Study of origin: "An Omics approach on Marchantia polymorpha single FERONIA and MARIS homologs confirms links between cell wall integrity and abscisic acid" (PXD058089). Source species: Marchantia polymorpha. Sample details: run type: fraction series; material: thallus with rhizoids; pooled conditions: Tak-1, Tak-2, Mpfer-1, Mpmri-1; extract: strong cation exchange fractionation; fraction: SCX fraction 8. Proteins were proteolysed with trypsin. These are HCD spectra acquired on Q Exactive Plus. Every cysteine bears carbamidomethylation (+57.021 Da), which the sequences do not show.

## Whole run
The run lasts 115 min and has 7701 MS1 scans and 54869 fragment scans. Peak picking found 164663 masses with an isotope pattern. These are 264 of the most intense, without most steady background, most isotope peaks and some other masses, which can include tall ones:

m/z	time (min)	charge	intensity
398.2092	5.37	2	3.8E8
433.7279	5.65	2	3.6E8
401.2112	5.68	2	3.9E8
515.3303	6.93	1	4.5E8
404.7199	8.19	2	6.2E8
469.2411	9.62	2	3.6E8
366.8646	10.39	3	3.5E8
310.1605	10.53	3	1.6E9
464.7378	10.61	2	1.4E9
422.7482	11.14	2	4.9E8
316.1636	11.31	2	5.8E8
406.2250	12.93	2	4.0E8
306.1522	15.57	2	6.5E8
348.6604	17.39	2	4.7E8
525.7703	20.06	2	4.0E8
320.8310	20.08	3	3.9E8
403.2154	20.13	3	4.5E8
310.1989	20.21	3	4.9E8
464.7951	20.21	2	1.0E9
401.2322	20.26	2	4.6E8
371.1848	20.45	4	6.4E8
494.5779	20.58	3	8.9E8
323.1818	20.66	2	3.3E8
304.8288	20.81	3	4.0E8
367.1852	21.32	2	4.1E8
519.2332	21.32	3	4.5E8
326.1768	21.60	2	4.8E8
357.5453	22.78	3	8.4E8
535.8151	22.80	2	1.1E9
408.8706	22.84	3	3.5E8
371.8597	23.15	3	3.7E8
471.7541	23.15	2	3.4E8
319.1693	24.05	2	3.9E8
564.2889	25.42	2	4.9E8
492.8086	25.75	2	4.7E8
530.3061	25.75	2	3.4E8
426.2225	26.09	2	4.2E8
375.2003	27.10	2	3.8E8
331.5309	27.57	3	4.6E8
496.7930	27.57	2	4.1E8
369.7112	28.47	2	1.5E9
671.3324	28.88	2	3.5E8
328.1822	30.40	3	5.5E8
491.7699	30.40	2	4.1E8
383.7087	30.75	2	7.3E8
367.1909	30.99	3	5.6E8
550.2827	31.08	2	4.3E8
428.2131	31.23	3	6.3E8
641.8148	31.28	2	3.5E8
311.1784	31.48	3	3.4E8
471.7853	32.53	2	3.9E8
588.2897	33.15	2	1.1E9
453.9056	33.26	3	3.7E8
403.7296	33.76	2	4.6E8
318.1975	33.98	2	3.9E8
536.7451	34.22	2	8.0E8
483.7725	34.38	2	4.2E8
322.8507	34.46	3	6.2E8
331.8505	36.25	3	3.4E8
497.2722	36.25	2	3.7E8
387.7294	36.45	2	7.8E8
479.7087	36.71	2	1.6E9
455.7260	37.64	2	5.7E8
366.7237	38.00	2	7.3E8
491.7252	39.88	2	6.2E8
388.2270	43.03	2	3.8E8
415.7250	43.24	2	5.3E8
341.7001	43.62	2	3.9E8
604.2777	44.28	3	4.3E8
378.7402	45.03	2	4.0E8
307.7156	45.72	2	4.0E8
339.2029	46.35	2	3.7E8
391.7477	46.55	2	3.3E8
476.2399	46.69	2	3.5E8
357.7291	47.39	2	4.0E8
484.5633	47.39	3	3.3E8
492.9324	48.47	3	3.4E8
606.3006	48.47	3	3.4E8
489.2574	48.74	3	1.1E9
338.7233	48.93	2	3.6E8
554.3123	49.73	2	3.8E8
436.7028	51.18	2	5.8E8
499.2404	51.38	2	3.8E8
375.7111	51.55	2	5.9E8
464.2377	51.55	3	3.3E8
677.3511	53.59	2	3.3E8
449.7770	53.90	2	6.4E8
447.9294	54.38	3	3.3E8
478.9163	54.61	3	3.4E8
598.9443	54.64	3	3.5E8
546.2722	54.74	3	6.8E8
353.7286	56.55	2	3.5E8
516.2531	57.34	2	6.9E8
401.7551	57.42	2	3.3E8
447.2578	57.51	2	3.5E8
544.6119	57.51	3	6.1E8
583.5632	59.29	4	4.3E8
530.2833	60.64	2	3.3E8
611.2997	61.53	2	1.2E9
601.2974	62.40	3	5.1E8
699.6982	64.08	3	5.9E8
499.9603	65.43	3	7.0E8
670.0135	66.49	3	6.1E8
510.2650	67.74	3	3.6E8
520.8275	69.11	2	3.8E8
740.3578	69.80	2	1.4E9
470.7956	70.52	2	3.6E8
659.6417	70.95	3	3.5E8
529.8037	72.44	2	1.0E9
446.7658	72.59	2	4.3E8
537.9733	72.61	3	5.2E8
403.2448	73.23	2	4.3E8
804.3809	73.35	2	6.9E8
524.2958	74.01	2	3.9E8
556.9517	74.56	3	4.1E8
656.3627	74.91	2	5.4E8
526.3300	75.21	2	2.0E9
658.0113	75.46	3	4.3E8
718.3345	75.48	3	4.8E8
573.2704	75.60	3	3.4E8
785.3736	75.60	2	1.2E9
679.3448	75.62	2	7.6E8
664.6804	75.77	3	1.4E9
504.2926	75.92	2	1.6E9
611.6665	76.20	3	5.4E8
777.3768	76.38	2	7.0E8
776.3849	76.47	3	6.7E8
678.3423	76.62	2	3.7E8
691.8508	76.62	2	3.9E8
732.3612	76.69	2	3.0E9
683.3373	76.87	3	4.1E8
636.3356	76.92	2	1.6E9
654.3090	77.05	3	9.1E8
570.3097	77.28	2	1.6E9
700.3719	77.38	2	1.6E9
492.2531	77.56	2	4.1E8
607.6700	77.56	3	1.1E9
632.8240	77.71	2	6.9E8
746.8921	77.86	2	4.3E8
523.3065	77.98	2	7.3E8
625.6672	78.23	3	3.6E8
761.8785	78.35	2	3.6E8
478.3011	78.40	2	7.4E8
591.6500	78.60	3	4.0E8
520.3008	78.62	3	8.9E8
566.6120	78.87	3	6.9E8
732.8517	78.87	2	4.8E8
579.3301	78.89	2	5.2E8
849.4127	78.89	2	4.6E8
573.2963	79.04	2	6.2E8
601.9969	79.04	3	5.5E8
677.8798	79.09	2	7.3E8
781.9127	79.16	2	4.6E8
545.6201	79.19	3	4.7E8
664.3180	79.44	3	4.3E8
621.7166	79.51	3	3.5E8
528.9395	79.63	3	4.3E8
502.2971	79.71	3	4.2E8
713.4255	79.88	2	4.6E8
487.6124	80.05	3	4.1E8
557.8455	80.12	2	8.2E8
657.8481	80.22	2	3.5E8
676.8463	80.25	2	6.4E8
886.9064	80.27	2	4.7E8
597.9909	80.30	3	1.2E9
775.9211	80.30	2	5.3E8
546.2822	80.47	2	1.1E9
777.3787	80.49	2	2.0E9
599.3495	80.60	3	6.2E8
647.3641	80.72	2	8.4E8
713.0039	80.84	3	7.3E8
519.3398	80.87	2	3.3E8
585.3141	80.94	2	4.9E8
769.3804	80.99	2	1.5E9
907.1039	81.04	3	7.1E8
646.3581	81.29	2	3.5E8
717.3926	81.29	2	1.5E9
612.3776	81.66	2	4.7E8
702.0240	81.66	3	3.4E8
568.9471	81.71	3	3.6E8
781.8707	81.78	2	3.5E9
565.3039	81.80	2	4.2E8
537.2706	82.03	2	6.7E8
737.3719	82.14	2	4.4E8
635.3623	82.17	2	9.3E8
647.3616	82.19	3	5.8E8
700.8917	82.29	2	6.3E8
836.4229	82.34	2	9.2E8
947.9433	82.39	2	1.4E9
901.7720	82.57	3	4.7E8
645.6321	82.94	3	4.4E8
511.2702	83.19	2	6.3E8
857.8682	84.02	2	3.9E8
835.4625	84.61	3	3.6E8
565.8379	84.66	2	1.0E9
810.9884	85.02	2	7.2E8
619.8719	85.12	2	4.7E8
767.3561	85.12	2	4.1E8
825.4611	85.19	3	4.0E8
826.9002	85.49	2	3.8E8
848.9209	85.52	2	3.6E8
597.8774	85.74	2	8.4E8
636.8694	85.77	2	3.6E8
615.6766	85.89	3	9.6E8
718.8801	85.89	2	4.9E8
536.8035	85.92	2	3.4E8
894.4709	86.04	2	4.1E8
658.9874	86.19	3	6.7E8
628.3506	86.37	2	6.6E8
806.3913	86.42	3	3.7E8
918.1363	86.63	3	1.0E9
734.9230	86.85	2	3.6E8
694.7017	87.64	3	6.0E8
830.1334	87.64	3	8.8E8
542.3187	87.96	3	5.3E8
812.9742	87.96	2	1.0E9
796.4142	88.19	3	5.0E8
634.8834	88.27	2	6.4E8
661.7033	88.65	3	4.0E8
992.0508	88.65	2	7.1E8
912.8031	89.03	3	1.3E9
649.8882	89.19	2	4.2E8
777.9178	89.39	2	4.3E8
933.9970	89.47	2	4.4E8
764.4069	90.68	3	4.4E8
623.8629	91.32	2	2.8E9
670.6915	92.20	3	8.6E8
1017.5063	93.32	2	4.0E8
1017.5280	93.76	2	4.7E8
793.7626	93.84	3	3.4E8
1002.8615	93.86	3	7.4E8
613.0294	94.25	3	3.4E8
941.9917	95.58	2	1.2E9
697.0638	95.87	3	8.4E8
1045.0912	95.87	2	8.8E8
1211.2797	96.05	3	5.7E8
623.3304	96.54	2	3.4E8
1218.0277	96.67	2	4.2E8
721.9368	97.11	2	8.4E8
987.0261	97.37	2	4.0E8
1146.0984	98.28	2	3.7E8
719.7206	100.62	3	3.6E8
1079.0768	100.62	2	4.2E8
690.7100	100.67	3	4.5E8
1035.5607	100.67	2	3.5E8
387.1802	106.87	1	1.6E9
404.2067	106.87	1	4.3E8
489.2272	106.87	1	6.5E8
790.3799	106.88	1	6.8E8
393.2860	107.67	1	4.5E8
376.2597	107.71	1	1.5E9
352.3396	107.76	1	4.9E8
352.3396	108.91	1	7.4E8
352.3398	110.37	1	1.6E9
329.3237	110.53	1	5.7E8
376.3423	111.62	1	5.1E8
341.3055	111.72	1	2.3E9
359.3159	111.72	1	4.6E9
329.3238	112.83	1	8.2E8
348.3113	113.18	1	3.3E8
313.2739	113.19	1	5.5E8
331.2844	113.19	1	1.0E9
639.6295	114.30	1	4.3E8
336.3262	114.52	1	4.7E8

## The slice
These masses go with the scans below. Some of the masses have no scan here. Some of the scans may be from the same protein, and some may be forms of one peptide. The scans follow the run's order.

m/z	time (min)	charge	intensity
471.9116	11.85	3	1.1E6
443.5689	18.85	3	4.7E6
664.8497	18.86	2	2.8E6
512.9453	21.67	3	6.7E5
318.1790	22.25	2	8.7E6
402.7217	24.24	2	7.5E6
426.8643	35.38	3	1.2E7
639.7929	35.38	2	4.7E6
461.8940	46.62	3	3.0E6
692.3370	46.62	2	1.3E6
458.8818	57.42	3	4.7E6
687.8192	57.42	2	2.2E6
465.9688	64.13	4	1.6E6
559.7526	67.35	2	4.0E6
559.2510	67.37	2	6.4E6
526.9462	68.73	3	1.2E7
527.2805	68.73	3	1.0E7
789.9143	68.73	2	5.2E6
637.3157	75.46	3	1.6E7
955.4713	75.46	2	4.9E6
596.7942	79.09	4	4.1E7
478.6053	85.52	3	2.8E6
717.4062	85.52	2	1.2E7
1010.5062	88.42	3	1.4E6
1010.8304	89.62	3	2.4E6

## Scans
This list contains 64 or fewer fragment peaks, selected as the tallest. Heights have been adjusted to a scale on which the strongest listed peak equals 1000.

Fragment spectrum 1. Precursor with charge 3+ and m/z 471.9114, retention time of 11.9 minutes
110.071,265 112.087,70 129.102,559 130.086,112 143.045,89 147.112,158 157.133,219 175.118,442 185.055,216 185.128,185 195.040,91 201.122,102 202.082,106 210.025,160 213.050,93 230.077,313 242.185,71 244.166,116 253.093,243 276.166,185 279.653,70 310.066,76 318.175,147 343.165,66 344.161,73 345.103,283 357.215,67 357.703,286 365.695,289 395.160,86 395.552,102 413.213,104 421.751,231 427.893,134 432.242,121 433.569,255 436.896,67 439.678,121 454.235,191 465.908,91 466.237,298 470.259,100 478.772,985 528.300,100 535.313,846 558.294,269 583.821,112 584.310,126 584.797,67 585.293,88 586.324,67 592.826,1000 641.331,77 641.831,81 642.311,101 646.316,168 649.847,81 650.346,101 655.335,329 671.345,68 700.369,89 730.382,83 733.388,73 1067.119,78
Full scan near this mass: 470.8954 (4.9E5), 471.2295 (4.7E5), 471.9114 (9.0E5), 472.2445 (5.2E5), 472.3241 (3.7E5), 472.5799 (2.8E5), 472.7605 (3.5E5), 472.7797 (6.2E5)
ID: DNDINKRPQASR
Certainty: 99%
Labelled peaks: y1 = 175.118, y5 = 558.294, y5^2+ = 279.653, y6^2+ = 357.703, y7^2+ = 421.751, y8^2+ = 478.772, y9^2+ = 535.313, y10^2+ = 592.826, y10^3+ = 395.552, y11^2+ = 649.847, y11^3+ = 433.569, b2 = 230.077, b3 = 345.103, y8-NH3^2+ = 470.259, y10-H2O^2+ = 583.821, y10-NH3^2+ = 584.310, y11-NH3^2+ = 641.331, b2-NH3 = 213.050, a2 = 202.082, prec-H2O^3+ = 465.908, prec-NH3^3+ = 466.237, R-NH3 immonium = 112.087, y11-NH3^2+ isotope = 641.831, y11^2+ isotope = 650.346

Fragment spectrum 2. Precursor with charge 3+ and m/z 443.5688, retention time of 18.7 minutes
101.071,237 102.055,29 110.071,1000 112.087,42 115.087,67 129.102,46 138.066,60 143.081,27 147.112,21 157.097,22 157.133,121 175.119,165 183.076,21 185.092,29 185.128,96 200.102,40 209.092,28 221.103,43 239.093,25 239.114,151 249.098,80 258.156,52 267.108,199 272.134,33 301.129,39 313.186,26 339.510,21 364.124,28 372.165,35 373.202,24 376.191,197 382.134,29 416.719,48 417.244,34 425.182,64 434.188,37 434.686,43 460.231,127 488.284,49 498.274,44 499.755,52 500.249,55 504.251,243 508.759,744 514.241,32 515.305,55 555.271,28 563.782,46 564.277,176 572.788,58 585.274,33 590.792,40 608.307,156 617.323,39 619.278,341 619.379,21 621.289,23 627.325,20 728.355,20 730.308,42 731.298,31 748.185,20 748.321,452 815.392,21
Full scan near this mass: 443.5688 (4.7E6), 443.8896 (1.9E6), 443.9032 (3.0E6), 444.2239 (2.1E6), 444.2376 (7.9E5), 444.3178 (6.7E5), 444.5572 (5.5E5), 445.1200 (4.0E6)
ID: LAQPSSTEPSRR
Certainty: 99%
Labelled peaks: y1 = 175.119, y4 = 515.305, y4^2+ = 258.156, y6^2+ = 373.202, y7^2+ = 416.719, y8^2+ = 460.231, y9^2+ = 508.759, y9^3+ = 339.510, y10^2+ = 572.788, y11^2+ = 608.307, b2 = 185.128, b3 = 313.186, y4-NH3 = 498.274, y5-NH3 = 627.325, y7-NH3 = 815.392, y9-H2O^2+ = 499.755, y9-NH3^2+ = 500.249, y10-H2O^2+ = 563.782, y10-NH3^2+ = 564.277, a2 = 157.133, Q immonium = 101.071, E immonium = 102.055, R-NH3 immonium = 112.087
Apparently also in the isolation window: AAYHAAQEAGNVK (3+), giving b2 = 143.081, y1 = 147.112, y4 = 417.244, y5 = 488.284, b5 = 514.241, b6 = 585.274, y6 = 617.323

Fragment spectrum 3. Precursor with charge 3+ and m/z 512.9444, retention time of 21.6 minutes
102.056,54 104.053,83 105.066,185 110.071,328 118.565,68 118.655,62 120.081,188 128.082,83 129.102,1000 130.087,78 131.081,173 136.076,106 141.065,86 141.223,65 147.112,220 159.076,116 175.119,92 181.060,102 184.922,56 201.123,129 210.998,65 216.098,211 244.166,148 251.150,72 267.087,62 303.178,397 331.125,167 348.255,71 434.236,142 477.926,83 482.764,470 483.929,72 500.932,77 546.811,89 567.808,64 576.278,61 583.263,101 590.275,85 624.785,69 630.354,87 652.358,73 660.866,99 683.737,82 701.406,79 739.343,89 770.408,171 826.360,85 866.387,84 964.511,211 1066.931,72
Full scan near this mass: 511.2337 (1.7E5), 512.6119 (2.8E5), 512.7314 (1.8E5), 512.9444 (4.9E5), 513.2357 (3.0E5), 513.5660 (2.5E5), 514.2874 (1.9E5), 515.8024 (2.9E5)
ID: SQDLKPPPGREPSK isolated at M+1
Certainty: 99%
Labelled peaks: y1 = 147.112, y7 = 770.408, y8^2+ = 434.236, y9 = 964.511, y9^2+ = 482.764, y10^2+ = 546.811, y12^2+ = 660.866, b2 = 216.098, b3 = 331.125, y1-H2O = 129.102, y1-NH3 = 130.087, y12-NH3^2+ = 652.358, E immonium = 102.056

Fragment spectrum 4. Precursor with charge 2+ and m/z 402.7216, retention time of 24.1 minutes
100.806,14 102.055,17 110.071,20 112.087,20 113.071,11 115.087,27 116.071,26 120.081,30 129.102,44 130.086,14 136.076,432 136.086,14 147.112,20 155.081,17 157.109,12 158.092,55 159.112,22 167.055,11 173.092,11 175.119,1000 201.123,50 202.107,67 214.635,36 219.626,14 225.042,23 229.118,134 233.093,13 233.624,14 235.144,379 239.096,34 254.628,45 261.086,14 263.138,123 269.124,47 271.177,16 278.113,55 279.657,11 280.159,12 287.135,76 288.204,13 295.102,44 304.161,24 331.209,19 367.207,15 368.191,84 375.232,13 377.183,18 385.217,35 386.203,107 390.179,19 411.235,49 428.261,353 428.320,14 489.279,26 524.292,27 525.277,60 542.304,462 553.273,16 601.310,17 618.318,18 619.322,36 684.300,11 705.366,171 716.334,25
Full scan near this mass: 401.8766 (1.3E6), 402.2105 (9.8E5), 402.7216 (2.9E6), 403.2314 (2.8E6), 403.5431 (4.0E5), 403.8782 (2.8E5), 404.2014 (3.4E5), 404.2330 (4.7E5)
ID: VYNPGVR
Certainty: 99%
Labelled peaks: y1 = 175.119, y3 = 331.209, y4 = 428.261, y4^2+ = 214.635, y5 = 542.304, y6 = 705.366, b2 = 263.138, b3 = 377.183, y1-H2O = 157.109, y1-NH3 = 158.092, y4-NH3 = 411.235, y5-NH3 = 525.277, a2 = 235.144, int(PG) = 155.081, int(NPG) = 269.124, int(YN) = 278.113, int(NPGV) = 368.191, R-NH3 immonium = 112.087, Y immonium = 136.076
Apparently also in the isolation window: CKTPVENSLR (3+), giving y2 = 288.204, y3 = 375.232, b3 = 390.179, y4 = 489.279, y5 = 618.318

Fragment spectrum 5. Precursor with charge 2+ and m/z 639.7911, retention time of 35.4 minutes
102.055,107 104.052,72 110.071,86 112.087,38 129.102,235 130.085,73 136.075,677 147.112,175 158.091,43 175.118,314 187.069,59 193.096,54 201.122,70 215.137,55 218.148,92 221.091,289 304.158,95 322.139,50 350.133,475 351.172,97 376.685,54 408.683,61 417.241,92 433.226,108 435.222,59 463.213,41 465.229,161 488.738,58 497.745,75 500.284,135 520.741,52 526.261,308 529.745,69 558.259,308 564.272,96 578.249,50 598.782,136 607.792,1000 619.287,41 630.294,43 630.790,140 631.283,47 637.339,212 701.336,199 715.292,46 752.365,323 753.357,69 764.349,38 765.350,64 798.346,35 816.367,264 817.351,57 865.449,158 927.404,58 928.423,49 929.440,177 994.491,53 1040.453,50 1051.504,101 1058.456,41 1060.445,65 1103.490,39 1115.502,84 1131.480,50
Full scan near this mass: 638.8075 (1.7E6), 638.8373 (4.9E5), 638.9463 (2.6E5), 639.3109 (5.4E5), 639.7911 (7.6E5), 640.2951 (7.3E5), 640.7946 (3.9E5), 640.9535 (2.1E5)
ID: YGEIDHM(+15.99)IER
Certainty: 99%
Labelled peaks: y1 = 175.118, y2 = 304.158, y3 = 417.241, y4 = 564.272, y5 = 701.336, y5^2+ = 351.172, y6 = 816.367, y6^2+ = 408.683, y7 = 929.440, y7^2+ = 465.229, y8^2+ = 529.745, y9 = 1115.502, y9^2+ = 558.259, b2 = 221.091, b3 = 350.133, b4 = 463.213, b5 = 578.249, b6 = 715.292, y1-NH3 = 158.091, y5-CH4SO = 637.339, y6-CH4SO = 752.365, y6-H2O = 798.346, y6-CH4SO^2+ = 376.685, y7-CH4SO = 865.449, y7-CH4SO^2+ = 433.226, y8-CH4SO = 994.491, y8-CH4SO^2+ = 497.745, y8-H2O^2+ = 520.741, y9-CH4SO = 1051.504, y9-CH4SO^2+ = 526.261, b9-CH4SO = 1040.453, a2 = 193.096, a3 = 322.139, a4 = 435.222, prec-CH4SO^2+ = 607.792, prec-H2O^2+ = 630.790, prec-NH3^2+ = 631.283, int(GE) = 187.069, E immonium = 102.055, M immonium = 104.052, H immonium = 110.071, R-NH3 immonium = 112.087, Y immonium = 136.075

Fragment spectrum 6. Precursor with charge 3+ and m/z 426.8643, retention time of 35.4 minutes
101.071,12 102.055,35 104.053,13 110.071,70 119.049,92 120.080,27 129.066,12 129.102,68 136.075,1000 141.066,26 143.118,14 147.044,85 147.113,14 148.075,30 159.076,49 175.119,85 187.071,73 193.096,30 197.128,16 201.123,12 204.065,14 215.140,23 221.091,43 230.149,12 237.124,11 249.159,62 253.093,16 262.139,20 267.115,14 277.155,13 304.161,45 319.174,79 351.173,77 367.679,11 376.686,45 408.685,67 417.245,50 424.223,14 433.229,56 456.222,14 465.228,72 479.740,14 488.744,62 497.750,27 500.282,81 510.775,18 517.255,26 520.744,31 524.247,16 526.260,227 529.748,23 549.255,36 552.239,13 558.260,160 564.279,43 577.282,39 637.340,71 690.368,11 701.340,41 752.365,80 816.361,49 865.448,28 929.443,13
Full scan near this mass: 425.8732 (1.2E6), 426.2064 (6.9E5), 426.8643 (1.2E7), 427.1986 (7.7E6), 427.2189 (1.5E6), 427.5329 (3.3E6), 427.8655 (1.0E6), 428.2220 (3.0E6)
The same neutral mass as scan 5, at another charge and at about the same time. The peaks in common include that scan's y5, y5^2+, y6, y6^2+, y7, y7^2+, y8^2+ and y9^2+.
ID: YGEIDHM(+15.99)IER
Certainty: 99%
Labelled peaks: y1 = 175.119, y2 = 304.161, y3 = 417.245, y4 = 564.279, y5 = 701.340, y5^2+ = 351.173, y6 = 816.361, y6^2+ = 408.685, y7 = 929.443, y7^2+ = 465.228, y8^2+ = 529.748, y9^2+ = 558.260, b2 = 221.091, y4-CH4SO = 500.282, y5-CH4SO = 637.340, y5-CH4SO^2+ = 319.174, y6-CH4SO = 752.365, y6-CH4SO^2+ = 376.686, y7-CH4SO = 865.448, y7-CH4SO^2+ = 433.229, y7-H2O^2+ = 456.222, y8-CH4SO^2+ = 497.750, y8-H2O^2+ = 520.744, y9-CH4SO^2+ = 526.260, y9-H2O^2+ = 549.255, a2 = 193.096, int(GE-CO) = 159.076, int(GE) = 187.071, int(DH) = 253.093, E immonium = 102.055, M immonium = 104.053, H immonium = 110.071, Y immonium = 136.075

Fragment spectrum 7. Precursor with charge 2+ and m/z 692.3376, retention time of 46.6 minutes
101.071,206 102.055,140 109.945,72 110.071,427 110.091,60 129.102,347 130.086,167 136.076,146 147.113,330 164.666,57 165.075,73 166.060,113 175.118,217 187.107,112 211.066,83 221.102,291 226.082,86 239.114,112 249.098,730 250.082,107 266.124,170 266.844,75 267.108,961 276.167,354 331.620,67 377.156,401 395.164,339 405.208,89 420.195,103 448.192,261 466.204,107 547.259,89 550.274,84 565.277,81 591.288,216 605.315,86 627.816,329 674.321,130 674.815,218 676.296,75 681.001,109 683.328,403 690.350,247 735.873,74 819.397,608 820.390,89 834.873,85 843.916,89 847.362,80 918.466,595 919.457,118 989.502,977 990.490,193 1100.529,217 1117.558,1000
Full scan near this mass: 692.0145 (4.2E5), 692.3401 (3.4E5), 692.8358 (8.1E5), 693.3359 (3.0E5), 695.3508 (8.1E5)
ID: EHQAVEVWETR
Certainty: 99%
Labelled peaks: y1 = 175.118, y2 = 276.167, y3 = 405.208, y4 = 591.288, y5 = 690.350, y6 = 819.397, y7 = 918.466, y8 = 989.502, y9 = 1117.558, y10^2+ = 627.816, b2 = 267.108, b3 = 395.164, b4 = 466.204, b5 = 565.277, y9-NH3 = 1100.529, y9-H2O^2+ = 550.274, b2-H2O = 249.098, b3-H2O = 377.156, b4-H2O = 448.192, b5-H2O = 547.259, b6-H2O = 676.296, a1 = 102.055, a2 = 239.114, prec-H2O^2+ = 683.328, int(HQ) = 266.124, Q immonium = 101.071, H immonium = 110.071

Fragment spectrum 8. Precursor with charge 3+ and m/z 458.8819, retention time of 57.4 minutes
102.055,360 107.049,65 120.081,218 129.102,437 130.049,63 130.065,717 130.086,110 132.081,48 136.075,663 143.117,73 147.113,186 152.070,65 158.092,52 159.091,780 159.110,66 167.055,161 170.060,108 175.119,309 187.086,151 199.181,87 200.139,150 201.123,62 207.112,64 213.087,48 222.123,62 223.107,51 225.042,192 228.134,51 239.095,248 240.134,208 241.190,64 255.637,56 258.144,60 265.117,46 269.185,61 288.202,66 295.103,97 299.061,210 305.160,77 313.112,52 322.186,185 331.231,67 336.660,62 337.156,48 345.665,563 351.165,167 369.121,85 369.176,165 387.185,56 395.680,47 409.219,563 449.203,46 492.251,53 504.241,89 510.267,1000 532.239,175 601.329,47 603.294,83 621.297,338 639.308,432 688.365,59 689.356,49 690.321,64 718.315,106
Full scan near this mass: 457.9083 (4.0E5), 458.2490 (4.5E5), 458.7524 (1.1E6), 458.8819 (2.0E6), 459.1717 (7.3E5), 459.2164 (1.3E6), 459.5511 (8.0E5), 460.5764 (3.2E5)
ID: EKEYWETSFR
Certainty: 99%
Labelled peaks: y1 = 175.119, y2 = 322.186, y3 = 409.219, y4 = 510.267, y4^2+ = 255.637, y5 = 639.308, b2 = 258.144, b3 = 387.185, y1-NH3 = 158.092, y2-NH3 = 305.160, y4-H2O = 492.251, y5-H2O = 621.297, b2-H2O = 240.134, b3-H2O = 369.176, b4-H2O = 532.239, b5-H2O = 718.315, a1 = 102.055, F immonium = 120.081, Y immonium = 136.075, W immonium = 159.091

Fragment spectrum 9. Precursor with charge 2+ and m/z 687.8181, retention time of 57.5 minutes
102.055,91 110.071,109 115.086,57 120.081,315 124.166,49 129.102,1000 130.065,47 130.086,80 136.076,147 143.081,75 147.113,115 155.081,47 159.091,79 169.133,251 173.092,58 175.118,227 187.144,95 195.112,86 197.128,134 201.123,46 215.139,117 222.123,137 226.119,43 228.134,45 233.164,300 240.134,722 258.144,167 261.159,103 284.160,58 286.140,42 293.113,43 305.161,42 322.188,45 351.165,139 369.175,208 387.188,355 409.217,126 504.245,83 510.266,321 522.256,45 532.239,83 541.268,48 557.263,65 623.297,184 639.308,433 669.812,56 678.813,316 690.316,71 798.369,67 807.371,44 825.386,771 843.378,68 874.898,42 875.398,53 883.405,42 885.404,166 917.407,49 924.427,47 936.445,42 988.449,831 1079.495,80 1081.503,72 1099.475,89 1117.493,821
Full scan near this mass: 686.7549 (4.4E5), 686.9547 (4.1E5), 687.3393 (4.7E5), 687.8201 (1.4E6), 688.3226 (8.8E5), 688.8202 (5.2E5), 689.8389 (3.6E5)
The same neutral mass as scan 8, at another charge and at about the same time. The peaks in common include scan 8's b2, b3, y1, y2, y3, y4 and y5.
ID: EKEYWETSFR
Certainty: 99%
Labelled peaks: y1 = 175.118, y2 = 322.188, y3 = 409.217, y4 = 510.266, y5 = 639.308, y6 = 825.386, y7 = 988.449, y8 = 1117.493, y9^2+ = 623.297, b2 = 258.144, b3 = 387.188, y2-NH3 = 305.161, y6-H2O = 807.371, y8-H2O = 1099.475, b2-H2O = 240.134, b3-H2O = 369.175, b4-H2O = 532.239, a1 = 102.055, prec-H2O^2+ = 678.813, int(EY) = 293.113, F immonium = 120.081, Y immonium = 136.076, W immonium = 159.091

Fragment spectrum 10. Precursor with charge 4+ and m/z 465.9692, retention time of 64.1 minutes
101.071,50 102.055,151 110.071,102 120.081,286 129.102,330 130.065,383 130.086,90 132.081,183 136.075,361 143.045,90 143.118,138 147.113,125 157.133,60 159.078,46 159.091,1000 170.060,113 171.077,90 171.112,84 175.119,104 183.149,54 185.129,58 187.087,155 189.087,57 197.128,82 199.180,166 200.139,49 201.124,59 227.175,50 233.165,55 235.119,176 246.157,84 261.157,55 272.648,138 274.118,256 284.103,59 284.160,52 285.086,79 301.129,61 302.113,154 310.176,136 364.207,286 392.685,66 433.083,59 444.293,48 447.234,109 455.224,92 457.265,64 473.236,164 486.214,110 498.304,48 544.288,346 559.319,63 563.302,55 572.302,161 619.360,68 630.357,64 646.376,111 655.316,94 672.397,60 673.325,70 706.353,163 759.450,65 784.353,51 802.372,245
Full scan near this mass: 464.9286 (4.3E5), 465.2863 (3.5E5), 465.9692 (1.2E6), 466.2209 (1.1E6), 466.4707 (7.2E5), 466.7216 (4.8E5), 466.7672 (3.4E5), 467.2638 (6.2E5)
ID: TDKQVWDWEEPHYK
Certainty: 99%
Labelled peaks: y1 = 147.113, y2 = 310.176, y3 = 447.234, y4 = 544.288, y4^2+ = 272.648, y5 = 673.325, y6 = 802.372, b4 = 473.236, b5 = 572.302, y1-H2O = 129.102, y1-NH3 = 130.086, y5-H2O = 655.316, y6-H2O = 784.353, y6-H2O^2+ = 392.685, y7-NH3^2+ = 486.214, b4-H2O = 455.224, a2 = 189.087, int(PH) = 235.119, int(WD-CO) = 274.118, int(HY) = 301.129, int(WD) = 302.113, Q immonium = 101.071, E immonium = 102.055, H immonium = 110.071, Y immonium = 136.075, W immonium = 159.091

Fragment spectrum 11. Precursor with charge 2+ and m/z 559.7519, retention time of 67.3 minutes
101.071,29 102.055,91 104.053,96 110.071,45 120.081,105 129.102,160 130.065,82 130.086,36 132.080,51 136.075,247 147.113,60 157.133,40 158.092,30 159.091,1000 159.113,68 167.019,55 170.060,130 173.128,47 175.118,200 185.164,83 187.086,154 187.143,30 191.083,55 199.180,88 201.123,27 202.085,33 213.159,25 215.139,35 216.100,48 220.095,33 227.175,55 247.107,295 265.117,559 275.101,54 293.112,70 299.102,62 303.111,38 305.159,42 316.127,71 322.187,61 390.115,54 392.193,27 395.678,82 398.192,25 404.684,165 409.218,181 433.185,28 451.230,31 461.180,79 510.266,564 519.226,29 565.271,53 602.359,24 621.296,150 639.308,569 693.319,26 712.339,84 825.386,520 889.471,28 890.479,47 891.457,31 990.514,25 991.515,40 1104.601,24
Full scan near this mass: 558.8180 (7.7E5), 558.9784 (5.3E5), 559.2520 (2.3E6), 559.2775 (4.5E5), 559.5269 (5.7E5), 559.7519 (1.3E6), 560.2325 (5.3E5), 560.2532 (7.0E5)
ID: EYWETSFR isolated at M+1
Certainty: 99%
Labelled peaks: y1 = 175.118, y2 = 322.187, y3 = 409.218, y4 = 510.266, y5 = 639.308, y6 = 825.386, b2 = 293.112, y1-NH3 = 158.092, y2-NH3 = 305.159, y3-NH3 = 392.193, y5-H2O = 621.296, y6-NH3^2+ = 404.684, b2-H2O = 275.101, b3-H2O = 461.180, a1 = 102.055, a2 = 265.117, int(WE) = 316.127, F immonium = 120.081, Y immonium = 136.075, W immonium = 159.091

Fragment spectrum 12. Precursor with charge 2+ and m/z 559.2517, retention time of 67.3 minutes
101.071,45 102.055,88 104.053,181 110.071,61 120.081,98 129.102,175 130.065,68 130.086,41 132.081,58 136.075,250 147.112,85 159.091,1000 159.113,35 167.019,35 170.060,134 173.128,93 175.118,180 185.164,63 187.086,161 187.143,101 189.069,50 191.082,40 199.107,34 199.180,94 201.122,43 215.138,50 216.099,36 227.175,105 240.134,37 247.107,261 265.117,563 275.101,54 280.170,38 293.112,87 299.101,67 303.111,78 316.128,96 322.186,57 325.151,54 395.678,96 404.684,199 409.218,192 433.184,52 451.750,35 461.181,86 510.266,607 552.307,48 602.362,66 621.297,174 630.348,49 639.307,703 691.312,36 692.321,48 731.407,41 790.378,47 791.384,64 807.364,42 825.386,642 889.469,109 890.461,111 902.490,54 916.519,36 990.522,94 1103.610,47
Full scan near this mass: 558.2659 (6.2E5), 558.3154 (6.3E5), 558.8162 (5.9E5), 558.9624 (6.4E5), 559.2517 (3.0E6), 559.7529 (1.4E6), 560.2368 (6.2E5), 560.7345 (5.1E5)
Compared with scan 9, this peptide measures about 257.13 Da lighter. Shared peaks include scan 9's y1, y2, y3, y4, y5 and y6.
ID: EYWETSFR
Certainty: 99%
Labelled peaks: y1 = 175.118, y2 = 322.186, y3 = 409.218, y4 = 510.266, y5 = 639.307, y6 = 825.386, b2 = 293.112, y5-H2O = 621.297, y6-NH3^2+ = 404.684, b2-H2O = 275.101, b3-H2O = 461.181, a1 = 102.055, a2 = 265.117, int(WE) = 316.128, F immonium = 120.081, Y immonium = 136.075, W immonium = 159.091

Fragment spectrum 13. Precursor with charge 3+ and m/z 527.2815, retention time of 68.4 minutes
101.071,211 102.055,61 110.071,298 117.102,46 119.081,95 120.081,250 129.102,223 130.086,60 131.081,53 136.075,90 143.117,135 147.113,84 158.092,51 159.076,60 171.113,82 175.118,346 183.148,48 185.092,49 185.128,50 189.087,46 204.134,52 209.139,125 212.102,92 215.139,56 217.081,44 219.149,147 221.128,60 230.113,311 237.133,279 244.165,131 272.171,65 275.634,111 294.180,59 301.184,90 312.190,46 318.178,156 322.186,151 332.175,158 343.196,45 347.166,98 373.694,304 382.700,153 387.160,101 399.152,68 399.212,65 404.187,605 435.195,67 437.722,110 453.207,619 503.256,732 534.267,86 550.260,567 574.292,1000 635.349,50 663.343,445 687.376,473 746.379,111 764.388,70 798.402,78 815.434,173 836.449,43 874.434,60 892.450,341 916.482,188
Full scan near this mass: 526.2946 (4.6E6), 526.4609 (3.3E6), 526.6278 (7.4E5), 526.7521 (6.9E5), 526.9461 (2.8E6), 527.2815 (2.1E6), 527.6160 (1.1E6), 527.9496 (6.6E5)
ID: HVTDPITQLAVGGDR isolated at M+1
Certainty: 99%
Labelled peaks: y1 = 175.118, y3 = 347.166, y4 = 404.187, y5 = 503.256, y6 = 574.292, y7 = 687.376, y8 = 815.434, y9 = 916.482, b2 = 237.133, b4 = 453.207, b5 = 550.260, b5^2+ = 275.634, b6 = 663.343, b6^2+ = 332.175, b7 = 764.388, b7^2+ = 382.700, b8 = 892.450, y1-NH3 = 158.092, y4-NH3 = 387.160, y8-NH3 = 798.402, y8-H2O^2+ = 399.212, b4-H2O = 435.195, b7-H2O = 746.379, b7-H2O^2+ = 373.694, b8-H2O = 874.434, b8-H2O^2+ = 437.722, a2 = 209.139, a6 = 635.349, int(AV-CO) = 143.117, int(AV) = 171.113, int(LA) = 185.128, int(TD-CO) = 189.087, int(TQ-H2O) = 212.102, int(IT) = 215.139, int(TD) = 217.081, int(TQ) = 230.113, int(PIT-H2O) = 294.180, int(PIT) = 312.190, int(ITQ) = 343.196, Q immonium = 101.071, H immonium = 110.071

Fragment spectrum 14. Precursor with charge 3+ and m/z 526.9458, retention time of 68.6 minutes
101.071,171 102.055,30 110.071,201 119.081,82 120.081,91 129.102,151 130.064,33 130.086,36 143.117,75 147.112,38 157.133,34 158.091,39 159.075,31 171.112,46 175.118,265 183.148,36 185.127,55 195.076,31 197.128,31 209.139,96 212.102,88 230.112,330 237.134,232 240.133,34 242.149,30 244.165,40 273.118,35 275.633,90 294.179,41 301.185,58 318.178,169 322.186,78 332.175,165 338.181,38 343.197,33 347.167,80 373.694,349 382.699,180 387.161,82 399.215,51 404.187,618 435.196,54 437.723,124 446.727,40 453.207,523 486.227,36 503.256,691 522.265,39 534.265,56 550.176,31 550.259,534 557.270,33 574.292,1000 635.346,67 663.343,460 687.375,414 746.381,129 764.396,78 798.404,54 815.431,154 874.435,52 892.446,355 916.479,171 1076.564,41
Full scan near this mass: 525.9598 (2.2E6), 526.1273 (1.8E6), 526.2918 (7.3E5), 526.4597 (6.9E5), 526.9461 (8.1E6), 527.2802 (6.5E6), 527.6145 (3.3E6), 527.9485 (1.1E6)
ID: HVTDPITQLAVGGDR
Certainty: 99%
Labelled peaks: y1 = 175.118, y3 = 347.167, y4 = 404.187, y5 = 503.256, y6 = 574.292, y7 = 687.375, y8 = 815.431, y9 = 916.479, b2 = 237.134, b3 = 338.181, b4 = 453.207, b5 = 550.259, b5^2+ = 275.633, b6 = 663.343, b6^2+ = 332.175, b7 = 764.396, b7^2+ = 382.699, b8 = 892.446, b8^2+ = 446.727, b10 = 1076.564, y1-NH3 = 158.091, y2-NH3 = 273.118, y4-NH3 = 387.161, y5-NH3 = 486.227, y6-NH3 = 557.270, y8-NH3 = 798.404, y8-H2O^2+ = 399.215, b4-H2O = 435.196, b7-H2O = 746.381, b7-H2O^2+ = 373.694, b8-H2O = 874.435, b8-H2O^2+ = 437.723, a2 = 209.139, a5 = 522.265, a6 = 635.346, int(AV-CO) = 143.117, int(LA-CO) = 157.133, int(AV) = 171.112, int(LA) = 185.127, int(TQ-H2O) = 212.102, int(TQ) = 230.112, int(QL) = 242.149, int(ITQ) = 343.197, Q immonium = 101.071, H immonium = 110.071

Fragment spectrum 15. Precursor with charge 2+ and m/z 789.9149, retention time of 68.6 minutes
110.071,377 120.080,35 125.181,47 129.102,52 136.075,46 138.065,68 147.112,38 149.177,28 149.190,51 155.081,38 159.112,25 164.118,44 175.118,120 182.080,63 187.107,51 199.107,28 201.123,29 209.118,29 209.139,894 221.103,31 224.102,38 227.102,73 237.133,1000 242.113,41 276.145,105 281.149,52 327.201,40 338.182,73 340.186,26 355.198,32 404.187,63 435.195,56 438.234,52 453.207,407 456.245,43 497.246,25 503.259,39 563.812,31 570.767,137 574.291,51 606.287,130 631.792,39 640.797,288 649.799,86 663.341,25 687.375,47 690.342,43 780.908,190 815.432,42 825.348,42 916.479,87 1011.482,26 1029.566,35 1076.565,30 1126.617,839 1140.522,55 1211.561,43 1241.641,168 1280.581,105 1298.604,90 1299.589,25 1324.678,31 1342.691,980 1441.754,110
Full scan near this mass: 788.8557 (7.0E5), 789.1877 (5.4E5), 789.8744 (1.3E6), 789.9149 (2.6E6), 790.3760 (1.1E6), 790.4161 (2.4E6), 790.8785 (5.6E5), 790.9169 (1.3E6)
Same neutral mass as scan 14, in a different charge state and at about the same time. Recurring here: that scan's b10, y1, y4, y5, y6, y7, y8 and y9.
ID: HVTDPITQLAVGGDR
Certainty: 99%
Labelled peaks: y1 = 175.118, y4 = 404.187, y5 = 503.259, y6 = 574.291, y7 = 687.375, y8 = 815.432, y9 = 916.479, y10 = 1029.566, y11 = 1126.617, y11^2+ = 563.812, y12 = 1241.641, y13 = 1342.691, y14 = 1441.754, b2 = 237.133, b3 = 338.182, b4 = 453.207, b6 = 663.341, b10 = 1076.565, y13-H2O = 1324.678, b4-H2O = 435.195, a2 = 209.139, prec-H2O^2+ = 780.908, int(VT) = 201.123, H immonium = 110.071

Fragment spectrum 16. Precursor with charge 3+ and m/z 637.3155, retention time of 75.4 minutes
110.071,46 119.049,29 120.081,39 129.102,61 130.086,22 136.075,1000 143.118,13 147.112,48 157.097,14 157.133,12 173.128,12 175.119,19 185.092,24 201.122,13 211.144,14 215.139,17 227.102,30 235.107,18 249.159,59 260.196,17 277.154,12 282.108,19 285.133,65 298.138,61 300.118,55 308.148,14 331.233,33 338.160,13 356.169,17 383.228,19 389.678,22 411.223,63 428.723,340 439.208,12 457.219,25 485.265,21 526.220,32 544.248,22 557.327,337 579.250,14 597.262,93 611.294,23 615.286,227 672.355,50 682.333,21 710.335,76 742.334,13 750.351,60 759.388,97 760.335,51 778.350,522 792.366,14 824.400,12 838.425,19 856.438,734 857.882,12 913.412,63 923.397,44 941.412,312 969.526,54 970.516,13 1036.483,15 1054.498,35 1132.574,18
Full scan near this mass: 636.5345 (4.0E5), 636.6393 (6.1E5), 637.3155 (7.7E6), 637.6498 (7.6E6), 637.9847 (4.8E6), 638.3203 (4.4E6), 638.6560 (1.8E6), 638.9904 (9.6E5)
ID: HFATSAYYLPSDPEALK
Certainty: 99%
Labelled peaks: y1 = 147.112, y2 = 260.196, y3 = 331.233, y5 = 557.327, y6 = 672.355, y7 = 759.388, y8 = 856.438, y8^2+ = 428.723, y9 = 969.526, y9^2+ = 485.265, b2 = 285.133, b3 = 356.169, b4 = 457.219, b5 = 544.248, b6 = 615.286, b6^2+ = 308.148, b7 = 778.350, b7^2+ = 389.678, b8 = 941.412, b9 = 1054.498, y1-H2O = 129.102, y1-NH3 = 130.086, y8-H2O = 838.425, b3-H2O = 338.160, b4-H2O = 439.208, b7-H2O = 760.335, b8-H2O = 923.397, b9-H2O = 1036.483, a7 = 750.351, a8 = 913.412, int(PS-CO) = 157.097, int(PS) = 185.092, int(LP) = 211.144, int(PE) = 227.102, int(AY) = 235.107, int(YL-CO) = 249.159, int(YL) = 277.154, int(PSD-H2O) = 282.108, int(PEA) = 298.138, int(PSD) = 300.118, int(PEAL) = 411.223, H immonium = 110.071, F immonium = 120.081, Y immonium = 136.075

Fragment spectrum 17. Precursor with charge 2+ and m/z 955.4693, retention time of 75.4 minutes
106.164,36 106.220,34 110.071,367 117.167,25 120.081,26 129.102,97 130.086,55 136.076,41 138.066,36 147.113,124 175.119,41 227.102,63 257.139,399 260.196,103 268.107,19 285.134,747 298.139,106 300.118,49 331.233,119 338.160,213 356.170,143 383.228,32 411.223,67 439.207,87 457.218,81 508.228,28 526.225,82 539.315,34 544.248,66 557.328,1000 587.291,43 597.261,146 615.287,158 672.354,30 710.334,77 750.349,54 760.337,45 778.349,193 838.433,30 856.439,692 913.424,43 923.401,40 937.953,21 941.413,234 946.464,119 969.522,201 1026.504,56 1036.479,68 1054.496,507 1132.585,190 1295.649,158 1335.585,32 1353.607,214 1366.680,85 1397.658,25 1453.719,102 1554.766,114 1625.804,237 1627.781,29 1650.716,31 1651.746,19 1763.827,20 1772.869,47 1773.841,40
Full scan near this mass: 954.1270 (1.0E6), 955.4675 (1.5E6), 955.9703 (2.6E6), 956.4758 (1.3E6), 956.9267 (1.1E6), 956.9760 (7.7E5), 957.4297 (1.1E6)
The same neutral mass as scan 16, at another charge and at about the same time. Shared peaks include scan 16's b9, y1, y2, y3, y5, y6, y8 and y9.
ID: HFATSAYYLPSDPEALK
Certainty: 99%
Labelled peaks: y1 = 147.113, y2 = 260.196, y3 = 331.233, y5 = 557.328, y6 = 672.354, y8 = 856.439, y9 = 969.522, y10 = 1132.585, y11 = 1295.649, y12 = 1366.680, y13 = 1453.719, y14 = 1554.766, y15 = 1625.804, y16 = 1772.869, b2 = 285.134, b3 = 356.170, b4 = 457.218, b5 = 544.248, b6 = 615.287, b7 = 778.349, b8 = 941.413, b9 = 1054.496, b12 = 1353.607, b16 = 1763.827, y1-H2O = 129.102, y1-NH3 = 130.086, y5-H2O = 539.315, y8-H2O = 838.433, b3-H2O = 338.160, b4-H2O = 439.207, b7-H2O = 760.337, b8-H2O = 923.401, b9-H2O = 1036.479, b12-H2O = 1335.585, a2 = 257.139, a6 = 587.291, a9 = 1026.504, prec-H2O^2+ = 946.464, int(PE) = 227.102, int(PEA) = 298.139, int(PSD) = 300.118, int(PEAL) = 411.223, H immonium = 110.071, F immonium = 120.081, Y immonium = 136.076

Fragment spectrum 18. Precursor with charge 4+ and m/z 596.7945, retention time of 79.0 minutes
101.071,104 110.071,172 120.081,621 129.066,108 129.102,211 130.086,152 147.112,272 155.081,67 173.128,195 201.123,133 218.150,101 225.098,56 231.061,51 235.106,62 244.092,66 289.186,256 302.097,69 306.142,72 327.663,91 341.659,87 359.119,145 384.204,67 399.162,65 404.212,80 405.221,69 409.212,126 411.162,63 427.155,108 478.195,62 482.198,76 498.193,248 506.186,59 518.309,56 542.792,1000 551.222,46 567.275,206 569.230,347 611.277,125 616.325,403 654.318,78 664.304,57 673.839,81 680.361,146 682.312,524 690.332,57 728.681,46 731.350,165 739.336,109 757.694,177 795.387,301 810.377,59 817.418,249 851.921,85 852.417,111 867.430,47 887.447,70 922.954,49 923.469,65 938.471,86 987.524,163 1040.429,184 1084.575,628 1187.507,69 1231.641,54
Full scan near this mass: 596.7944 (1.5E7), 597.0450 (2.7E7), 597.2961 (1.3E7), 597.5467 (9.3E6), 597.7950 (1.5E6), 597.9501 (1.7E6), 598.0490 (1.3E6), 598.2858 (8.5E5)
ID: ISDSHAAIGADDFPGLHIYDAAK
Certainty: 99%
Labelled peaks: y1 = 147.112, y2 = 218.150, y3 = 289.186, y4 = 404.212, y5 = 567.275, y6 = 680.361, y7 = 817.418, y7^2+ = 409.212, y9 = 987.524, y10 = 1084.575, y10^2+ = 542.792, y11 = 1231.641, y11^2+ = 616.325, y12^2+ = 673.839, y13^2+ = 731.350, y16^2+ = 851.921, y17^2+ = 887.447, y18^2+ = 922.954, y20^3+ = 690.332, y21^3+ = 728.681, y22^3+ = 757.694, b2 = 201.123, b6 = 611.277, b6^2+ = 306.142, b7 = 682.312, b7^2+ = 341.659, b9 = 852.417, y1-H2O = 129.102, y1-NH3 = 130.086, b7-H2O = 664.304, a2 = 173.128, a7 = 654.318, prec^3+ = 795.387, int(GA-CO) = 101.071, int(GA) = 129.066, int(PG) = 155.081, int(SH) = 225.098, int(DD) = 231.061, int(GAD) = 244.092, int(ADD) = 302.097, int(GADD) = 359.119, int(PGLH) = 405.221, int(DSHA) = 411.162, int(SDSH) = 427.155, int(PGLHI) = 518.309, H immonium = 110.071, F immonium = 120.081

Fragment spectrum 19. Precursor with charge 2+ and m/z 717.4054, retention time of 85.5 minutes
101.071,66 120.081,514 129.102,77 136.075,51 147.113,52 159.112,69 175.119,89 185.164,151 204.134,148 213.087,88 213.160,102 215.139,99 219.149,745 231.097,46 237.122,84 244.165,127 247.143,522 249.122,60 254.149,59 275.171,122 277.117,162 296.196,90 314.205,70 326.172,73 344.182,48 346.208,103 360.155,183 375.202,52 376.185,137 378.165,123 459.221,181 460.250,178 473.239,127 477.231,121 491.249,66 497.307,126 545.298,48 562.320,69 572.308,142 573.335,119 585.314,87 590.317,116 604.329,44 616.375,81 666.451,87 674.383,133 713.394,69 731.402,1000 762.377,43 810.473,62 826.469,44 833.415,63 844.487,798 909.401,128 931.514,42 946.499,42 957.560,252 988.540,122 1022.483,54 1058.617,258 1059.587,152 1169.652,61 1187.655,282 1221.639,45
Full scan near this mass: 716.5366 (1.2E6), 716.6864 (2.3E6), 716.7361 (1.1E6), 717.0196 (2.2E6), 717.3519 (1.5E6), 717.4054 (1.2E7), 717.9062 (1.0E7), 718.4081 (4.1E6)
ID: VFETLLGTINAAGK
Certainty: 99%
Labelled peaks: y1 = 147.113, y2 = 204.134, y3 = 275.171, y4 = 346.208, y5 = 460.250, y6 = 573.335, y7 = 674.383, y8 = 731.402, y9 = 844.487, y11 = 1058.617, y12 = 1187.655, b2 = 247.143, b3 = 376.185, b4 = 477.231, b5 = 590.317, y1-H2O = 129.102, y8-H2O = 713.394, y9-H2O = 826.469, y12-H2O = 1169.652, b4-H2O = 459.221, b5-H2O = 572.308, a2 = 219.149, a5 = 562.320, int(ET-H2O) = 213.087, int(TL) = 215.139, int(ET) = 231.097, int(FE-CO) = 249.122, int(FE) = 277.117, int(ETL-H2O) = 326.172, int(ETL) = 344.182, int(FET-H2O) = 360.155, int(FET) = 378.165, int(FETL) = 491.249, F immonium = 120.081

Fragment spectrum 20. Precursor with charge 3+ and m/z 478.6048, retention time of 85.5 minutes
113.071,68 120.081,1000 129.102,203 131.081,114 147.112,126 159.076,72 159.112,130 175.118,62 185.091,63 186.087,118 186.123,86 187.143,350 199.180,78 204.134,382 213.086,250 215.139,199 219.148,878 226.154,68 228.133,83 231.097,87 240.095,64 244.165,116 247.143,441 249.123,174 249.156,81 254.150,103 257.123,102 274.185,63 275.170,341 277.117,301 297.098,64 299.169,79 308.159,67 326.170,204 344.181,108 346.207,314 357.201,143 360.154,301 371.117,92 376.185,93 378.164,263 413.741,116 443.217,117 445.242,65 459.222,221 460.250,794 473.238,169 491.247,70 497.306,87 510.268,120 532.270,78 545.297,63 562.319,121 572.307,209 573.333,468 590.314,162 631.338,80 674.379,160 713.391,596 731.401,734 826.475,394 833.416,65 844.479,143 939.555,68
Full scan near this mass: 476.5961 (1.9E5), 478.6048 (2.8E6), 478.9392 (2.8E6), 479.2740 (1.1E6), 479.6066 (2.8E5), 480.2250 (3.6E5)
The same neutral mass as scan 19, in a different charge state and at about the same time. The peaks in common include that scan's y2, y3, y4, y5, y6, y7, y8 and y9.
ID: VFETLLGTINAAGK
Certainty: 99%
Labelled peaks: y1 = 147.112, y2 = 204.134, y3 = 275.170, y4 = 346.207, y5 = 460.250, y6 = 573.333, y7 = 674.379, y8 = 731.401, y9 = 844.479, b2 = 247.143, b3 = 376.185, b5 = 590.314, y1-H2O = 129.102, y2-H2O = 186.123, y8-H2O = 713.391, y8-H2O^2+ = 357.201, y9-H2O = 826.475, y9-H2O^2+ = 413.741, y10-H2O = 939.555, b4-H2O = 459.222, b5-H2O = 572.307, a2 = 219.148, a5 = 562.319, int(GT-CO) = 131.081, int(GT) = 159.076, int(NA) = 186.087, int(TL-CO) = 187.143, int(ET-H2O) = 213.086, int(TL) = 215.139, int(IN) = 228.133, int(ET) = 231.097, int(FE-CO) = 249.123, int(NAA) = 257.123, int(FE) = 277.117, int(INA) = 299.169, int(ETL-H2O) = 326.170, int(ETL) = 344.181, int(FET-H2O) = 360.154, int(FET) = 378.164, int(FETL) = 491.247, F immonium = 120.081

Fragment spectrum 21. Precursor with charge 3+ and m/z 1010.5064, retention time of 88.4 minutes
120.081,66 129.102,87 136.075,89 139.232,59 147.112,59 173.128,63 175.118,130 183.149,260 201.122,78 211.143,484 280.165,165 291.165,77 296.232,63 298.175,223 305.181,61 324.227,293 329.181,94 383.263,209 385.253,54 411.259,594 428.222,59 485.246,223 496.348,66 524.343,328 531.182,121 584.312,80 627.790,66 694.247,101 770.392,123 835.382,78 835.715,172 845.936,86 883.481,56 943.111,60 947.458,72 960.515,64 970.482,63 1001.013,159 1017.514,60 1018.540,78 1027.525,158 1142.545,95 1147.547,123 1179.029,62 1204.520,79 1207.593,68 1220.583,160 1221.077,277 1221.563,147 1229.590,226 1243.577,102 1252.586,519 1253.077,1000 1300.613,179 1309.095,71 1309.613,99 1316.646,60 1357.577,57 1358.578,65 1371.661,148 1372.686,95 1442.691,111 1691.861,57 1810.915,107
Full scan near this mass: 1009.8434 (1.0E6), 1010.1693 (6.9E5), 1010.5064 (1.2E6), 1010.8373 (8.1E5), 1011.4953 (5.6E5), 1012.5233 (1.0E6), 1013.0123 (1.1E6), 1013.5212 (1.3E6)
ID: ISPIIPNGM(+15.99)DYPSALAAASDGSLWVGHGSK isolated at M+2
Certainty: 65%
Competing matches: ISPIIPN(+0.98)GM(+15.99)DYPSALAAASDGSLWVGHGSK isolated at M+1 30%
Deamidation and a 13C precursor both add about 1 Da.
Labelled peaks for the first candidate: y1 = 147.112, y3 = 291.165, y4 = 428.222, y5 = 485.246, y6 = 584.312, y7 = 770.392, y8 = 883.481, y10 = 1027.525, y11 = 1142.545, y12 = 1229.590, y13 = 1300.613, y14 = 1371.661, y15 = 1442.691, y19 = 1810.915, y25^2+ = 1252.586, y26^2+ = 1309.095, b2 = 201.122, b3 = 298.175, b4 = 411.259, b5 = 524.343, y1-H2O = 129.102, y25-H2O^2+ = 1243.577, b3-H2O = 280.165, a2 = 173.128, a4 = 383.263, a5 = 496.348, int(PI-CO) = 183.149, int(PI) = 211.143, int(PII) = 324.227, int(PNGM(+15.99)D) = 531.182, int(PNGM(+15.99)DY) = 694.247, Y immonium = 136.075, y25^2+ isotope = 1253.077

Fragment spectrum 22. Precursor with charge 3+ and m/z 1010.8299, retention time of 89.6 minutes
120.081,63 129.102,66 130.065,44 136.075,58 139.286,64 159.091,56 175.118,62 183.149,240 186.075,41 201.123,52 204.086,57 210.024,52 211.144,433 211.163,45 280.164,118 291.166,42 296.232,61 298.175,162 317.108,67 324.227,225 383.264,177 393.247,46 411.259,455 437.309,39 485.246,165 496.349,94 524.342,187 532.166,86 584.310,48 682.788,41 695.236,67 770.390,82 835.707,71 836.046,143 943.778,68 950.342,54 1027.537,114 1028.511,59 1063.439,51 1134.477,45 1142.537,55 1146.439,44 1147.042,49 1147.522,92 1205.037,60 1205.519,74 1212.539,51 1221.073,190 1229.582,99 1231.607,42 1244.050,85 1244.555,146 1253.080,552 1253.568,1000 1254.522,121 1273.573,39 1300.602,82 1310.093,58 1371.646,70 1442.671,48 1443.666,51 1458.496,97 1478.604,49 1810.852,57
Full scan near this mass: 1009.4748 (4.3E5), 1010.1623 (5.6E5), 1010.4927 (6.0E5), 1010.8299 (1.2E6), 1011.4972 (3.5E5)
ID: ISPIIPN(+0.98)GM(+15.99)DYPSALAAASDGSLWVGHGSK isolated at M+2
Certainty: 90%
Labelled peaks: y3 = 291.166, y5 = 485.246, y6 = 584.310, y7 = 770.390, y10 = 1027.537, y11 = 1142.537, y12 = 1229.582, y14 = 1371.646, y23^2+ = 1147.042, y25^2+ = 1253.080, b2 = 201.123, b3 = 298.175, b4 = 411.259, b5 = 524.342, y1-H2O = 129.102, y25-CH4SO^2+ = 1221.073, y25-H2O^2+ = 1244.050, y25-NH3^2+ = 1244.555, y26-H2O^2+ = 1300.602, b3-H2O = 280.164, b4-H2O = 393.247, a4 = 383.264, a5 = 496.349, int(PII) = 324.227, int(PN(+0.98)GM(+15.99)D) = 532.166, int(PN(+0.98)GM(+15.99)DY) = 695.236, Y immonium = 136.075, W immonium = 159.091

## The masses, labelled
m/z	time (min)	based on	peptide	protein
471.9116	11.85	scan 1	DNDINKRPQASR	peptidylprolyl isomerase (A0AAF6BL90)
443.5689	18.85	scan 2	LAQPSSTEPSRR	BTB domain-containing protein (A0A176WM81)
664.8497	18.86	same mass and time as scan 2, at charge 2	LAQPSSTEPSRR	BTB domain-containing protein (A0A176WM81)
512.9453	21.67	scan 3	SQDLKPPPGREPSK isolated at M+1	peptidylprolyl isomerase (A0AAF6BL90)
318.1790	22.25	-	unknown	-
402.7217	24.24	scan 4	VYNPGVR	BTB domain-containing protein (A0A176WM81)
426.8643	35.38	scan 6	YGEIDHM(+15.99)IER	BTB domain-containing protein (A0A176WM81)
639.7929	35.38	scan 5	YGEIDHM(+15.99)IER	BTB domain-containing protein (A0A176WM81)
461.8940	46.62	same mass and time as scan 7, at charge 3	EHQAVEVWETR	BTB domain-containing protein (A0A176WM81)
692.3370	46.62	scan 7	EHQAVEVWETR	BTB domain-containing protein (A0A176WM81)
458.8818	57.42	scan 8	EKEYWETSFR	BTB domain-containing protein (A0A176WM81)
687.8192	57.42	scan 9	EKEYWETSFR	BTB domain-containing protein (A0A176WM81)
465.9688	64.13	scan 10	TDKQVWDWEEPHYK	BTB domain-containing protein (A0A176WM81)
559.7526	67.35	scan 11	EYWETSFR isolated at M+1	BTB domain-containing protein (A0A176WM81)
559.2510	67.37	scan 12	EYWETSFR	BTB domain-containing protein (A0A176WM81)
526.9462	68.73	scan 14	HVTDPITQLAVGGDR	BTB domain-containing protein (A0A176WM81)
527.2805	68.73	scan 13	HVTDPITQLAVGGDR isolated at M+1	BTB domain-containing protein (A0A176WM81)
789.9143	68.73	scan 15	HVTDPITQLAVGGDR	BTB domain-containing protein (A0A176WM81)
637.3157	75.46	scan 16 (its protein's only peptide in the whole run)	HFATSAYYLPSDPEALK	Peptidase C1A papain C-terminal domain-containing protein (A0A176VDW2) (rests on one peptide)
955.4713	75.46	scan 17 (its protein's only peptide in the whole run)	HFATSAYYLPSDPEALK	Peptidase C1A papain C-terminal domain-containing protein (A0A176VDW2) (rests on one peptide)
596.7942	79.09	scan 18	ISDSHAAIGADDFPGLHIYDAAK	BTB domain-containing protein (A0A176WM81)
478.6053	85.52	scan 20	VFETLLGTINAAGK	BTB domain-containing protein (A0A176WM81)
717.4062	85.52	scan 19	VFETLLGTINAAGK	BTB domain-containing protein (A0A176WM81)
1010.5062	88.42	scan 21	ISPIIPNGM(+15.99)DYPSALAAASDGSLWVGHGSK isolated at M+2 (uncertain)	BTB domain-containing protein (A0A176WM81)
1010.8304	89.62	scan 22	ISPIIPN(+0.98)GM(+15.99)DYPSALAAASDGSLWVGHGSK isolated at M+2	BTB domain-containing protein (A0A176WM81)

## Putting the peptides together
- Scans 1 and 3: 2 peptides of peptidylprolyl isomerase (Mp_5g22800, A0AAF6BL90). These scans cover residues 847-858 and 982-995 of its 1281 residues.
- Scans 2, 4, 5, 6, 7, 8, 9, 10, 11, 12, 13, 14, 15, 18, 19, 20, 21 and 22: 11 peptides of BTB domain-containing protein (AXG93_3005s1200, A0A176WM81). These scans cover residues 16-27, 36-49, 84-93, 129-158, 185-207, 224-230, 315-328, 427-436, 445-459 and 466-476 of its 497 residues.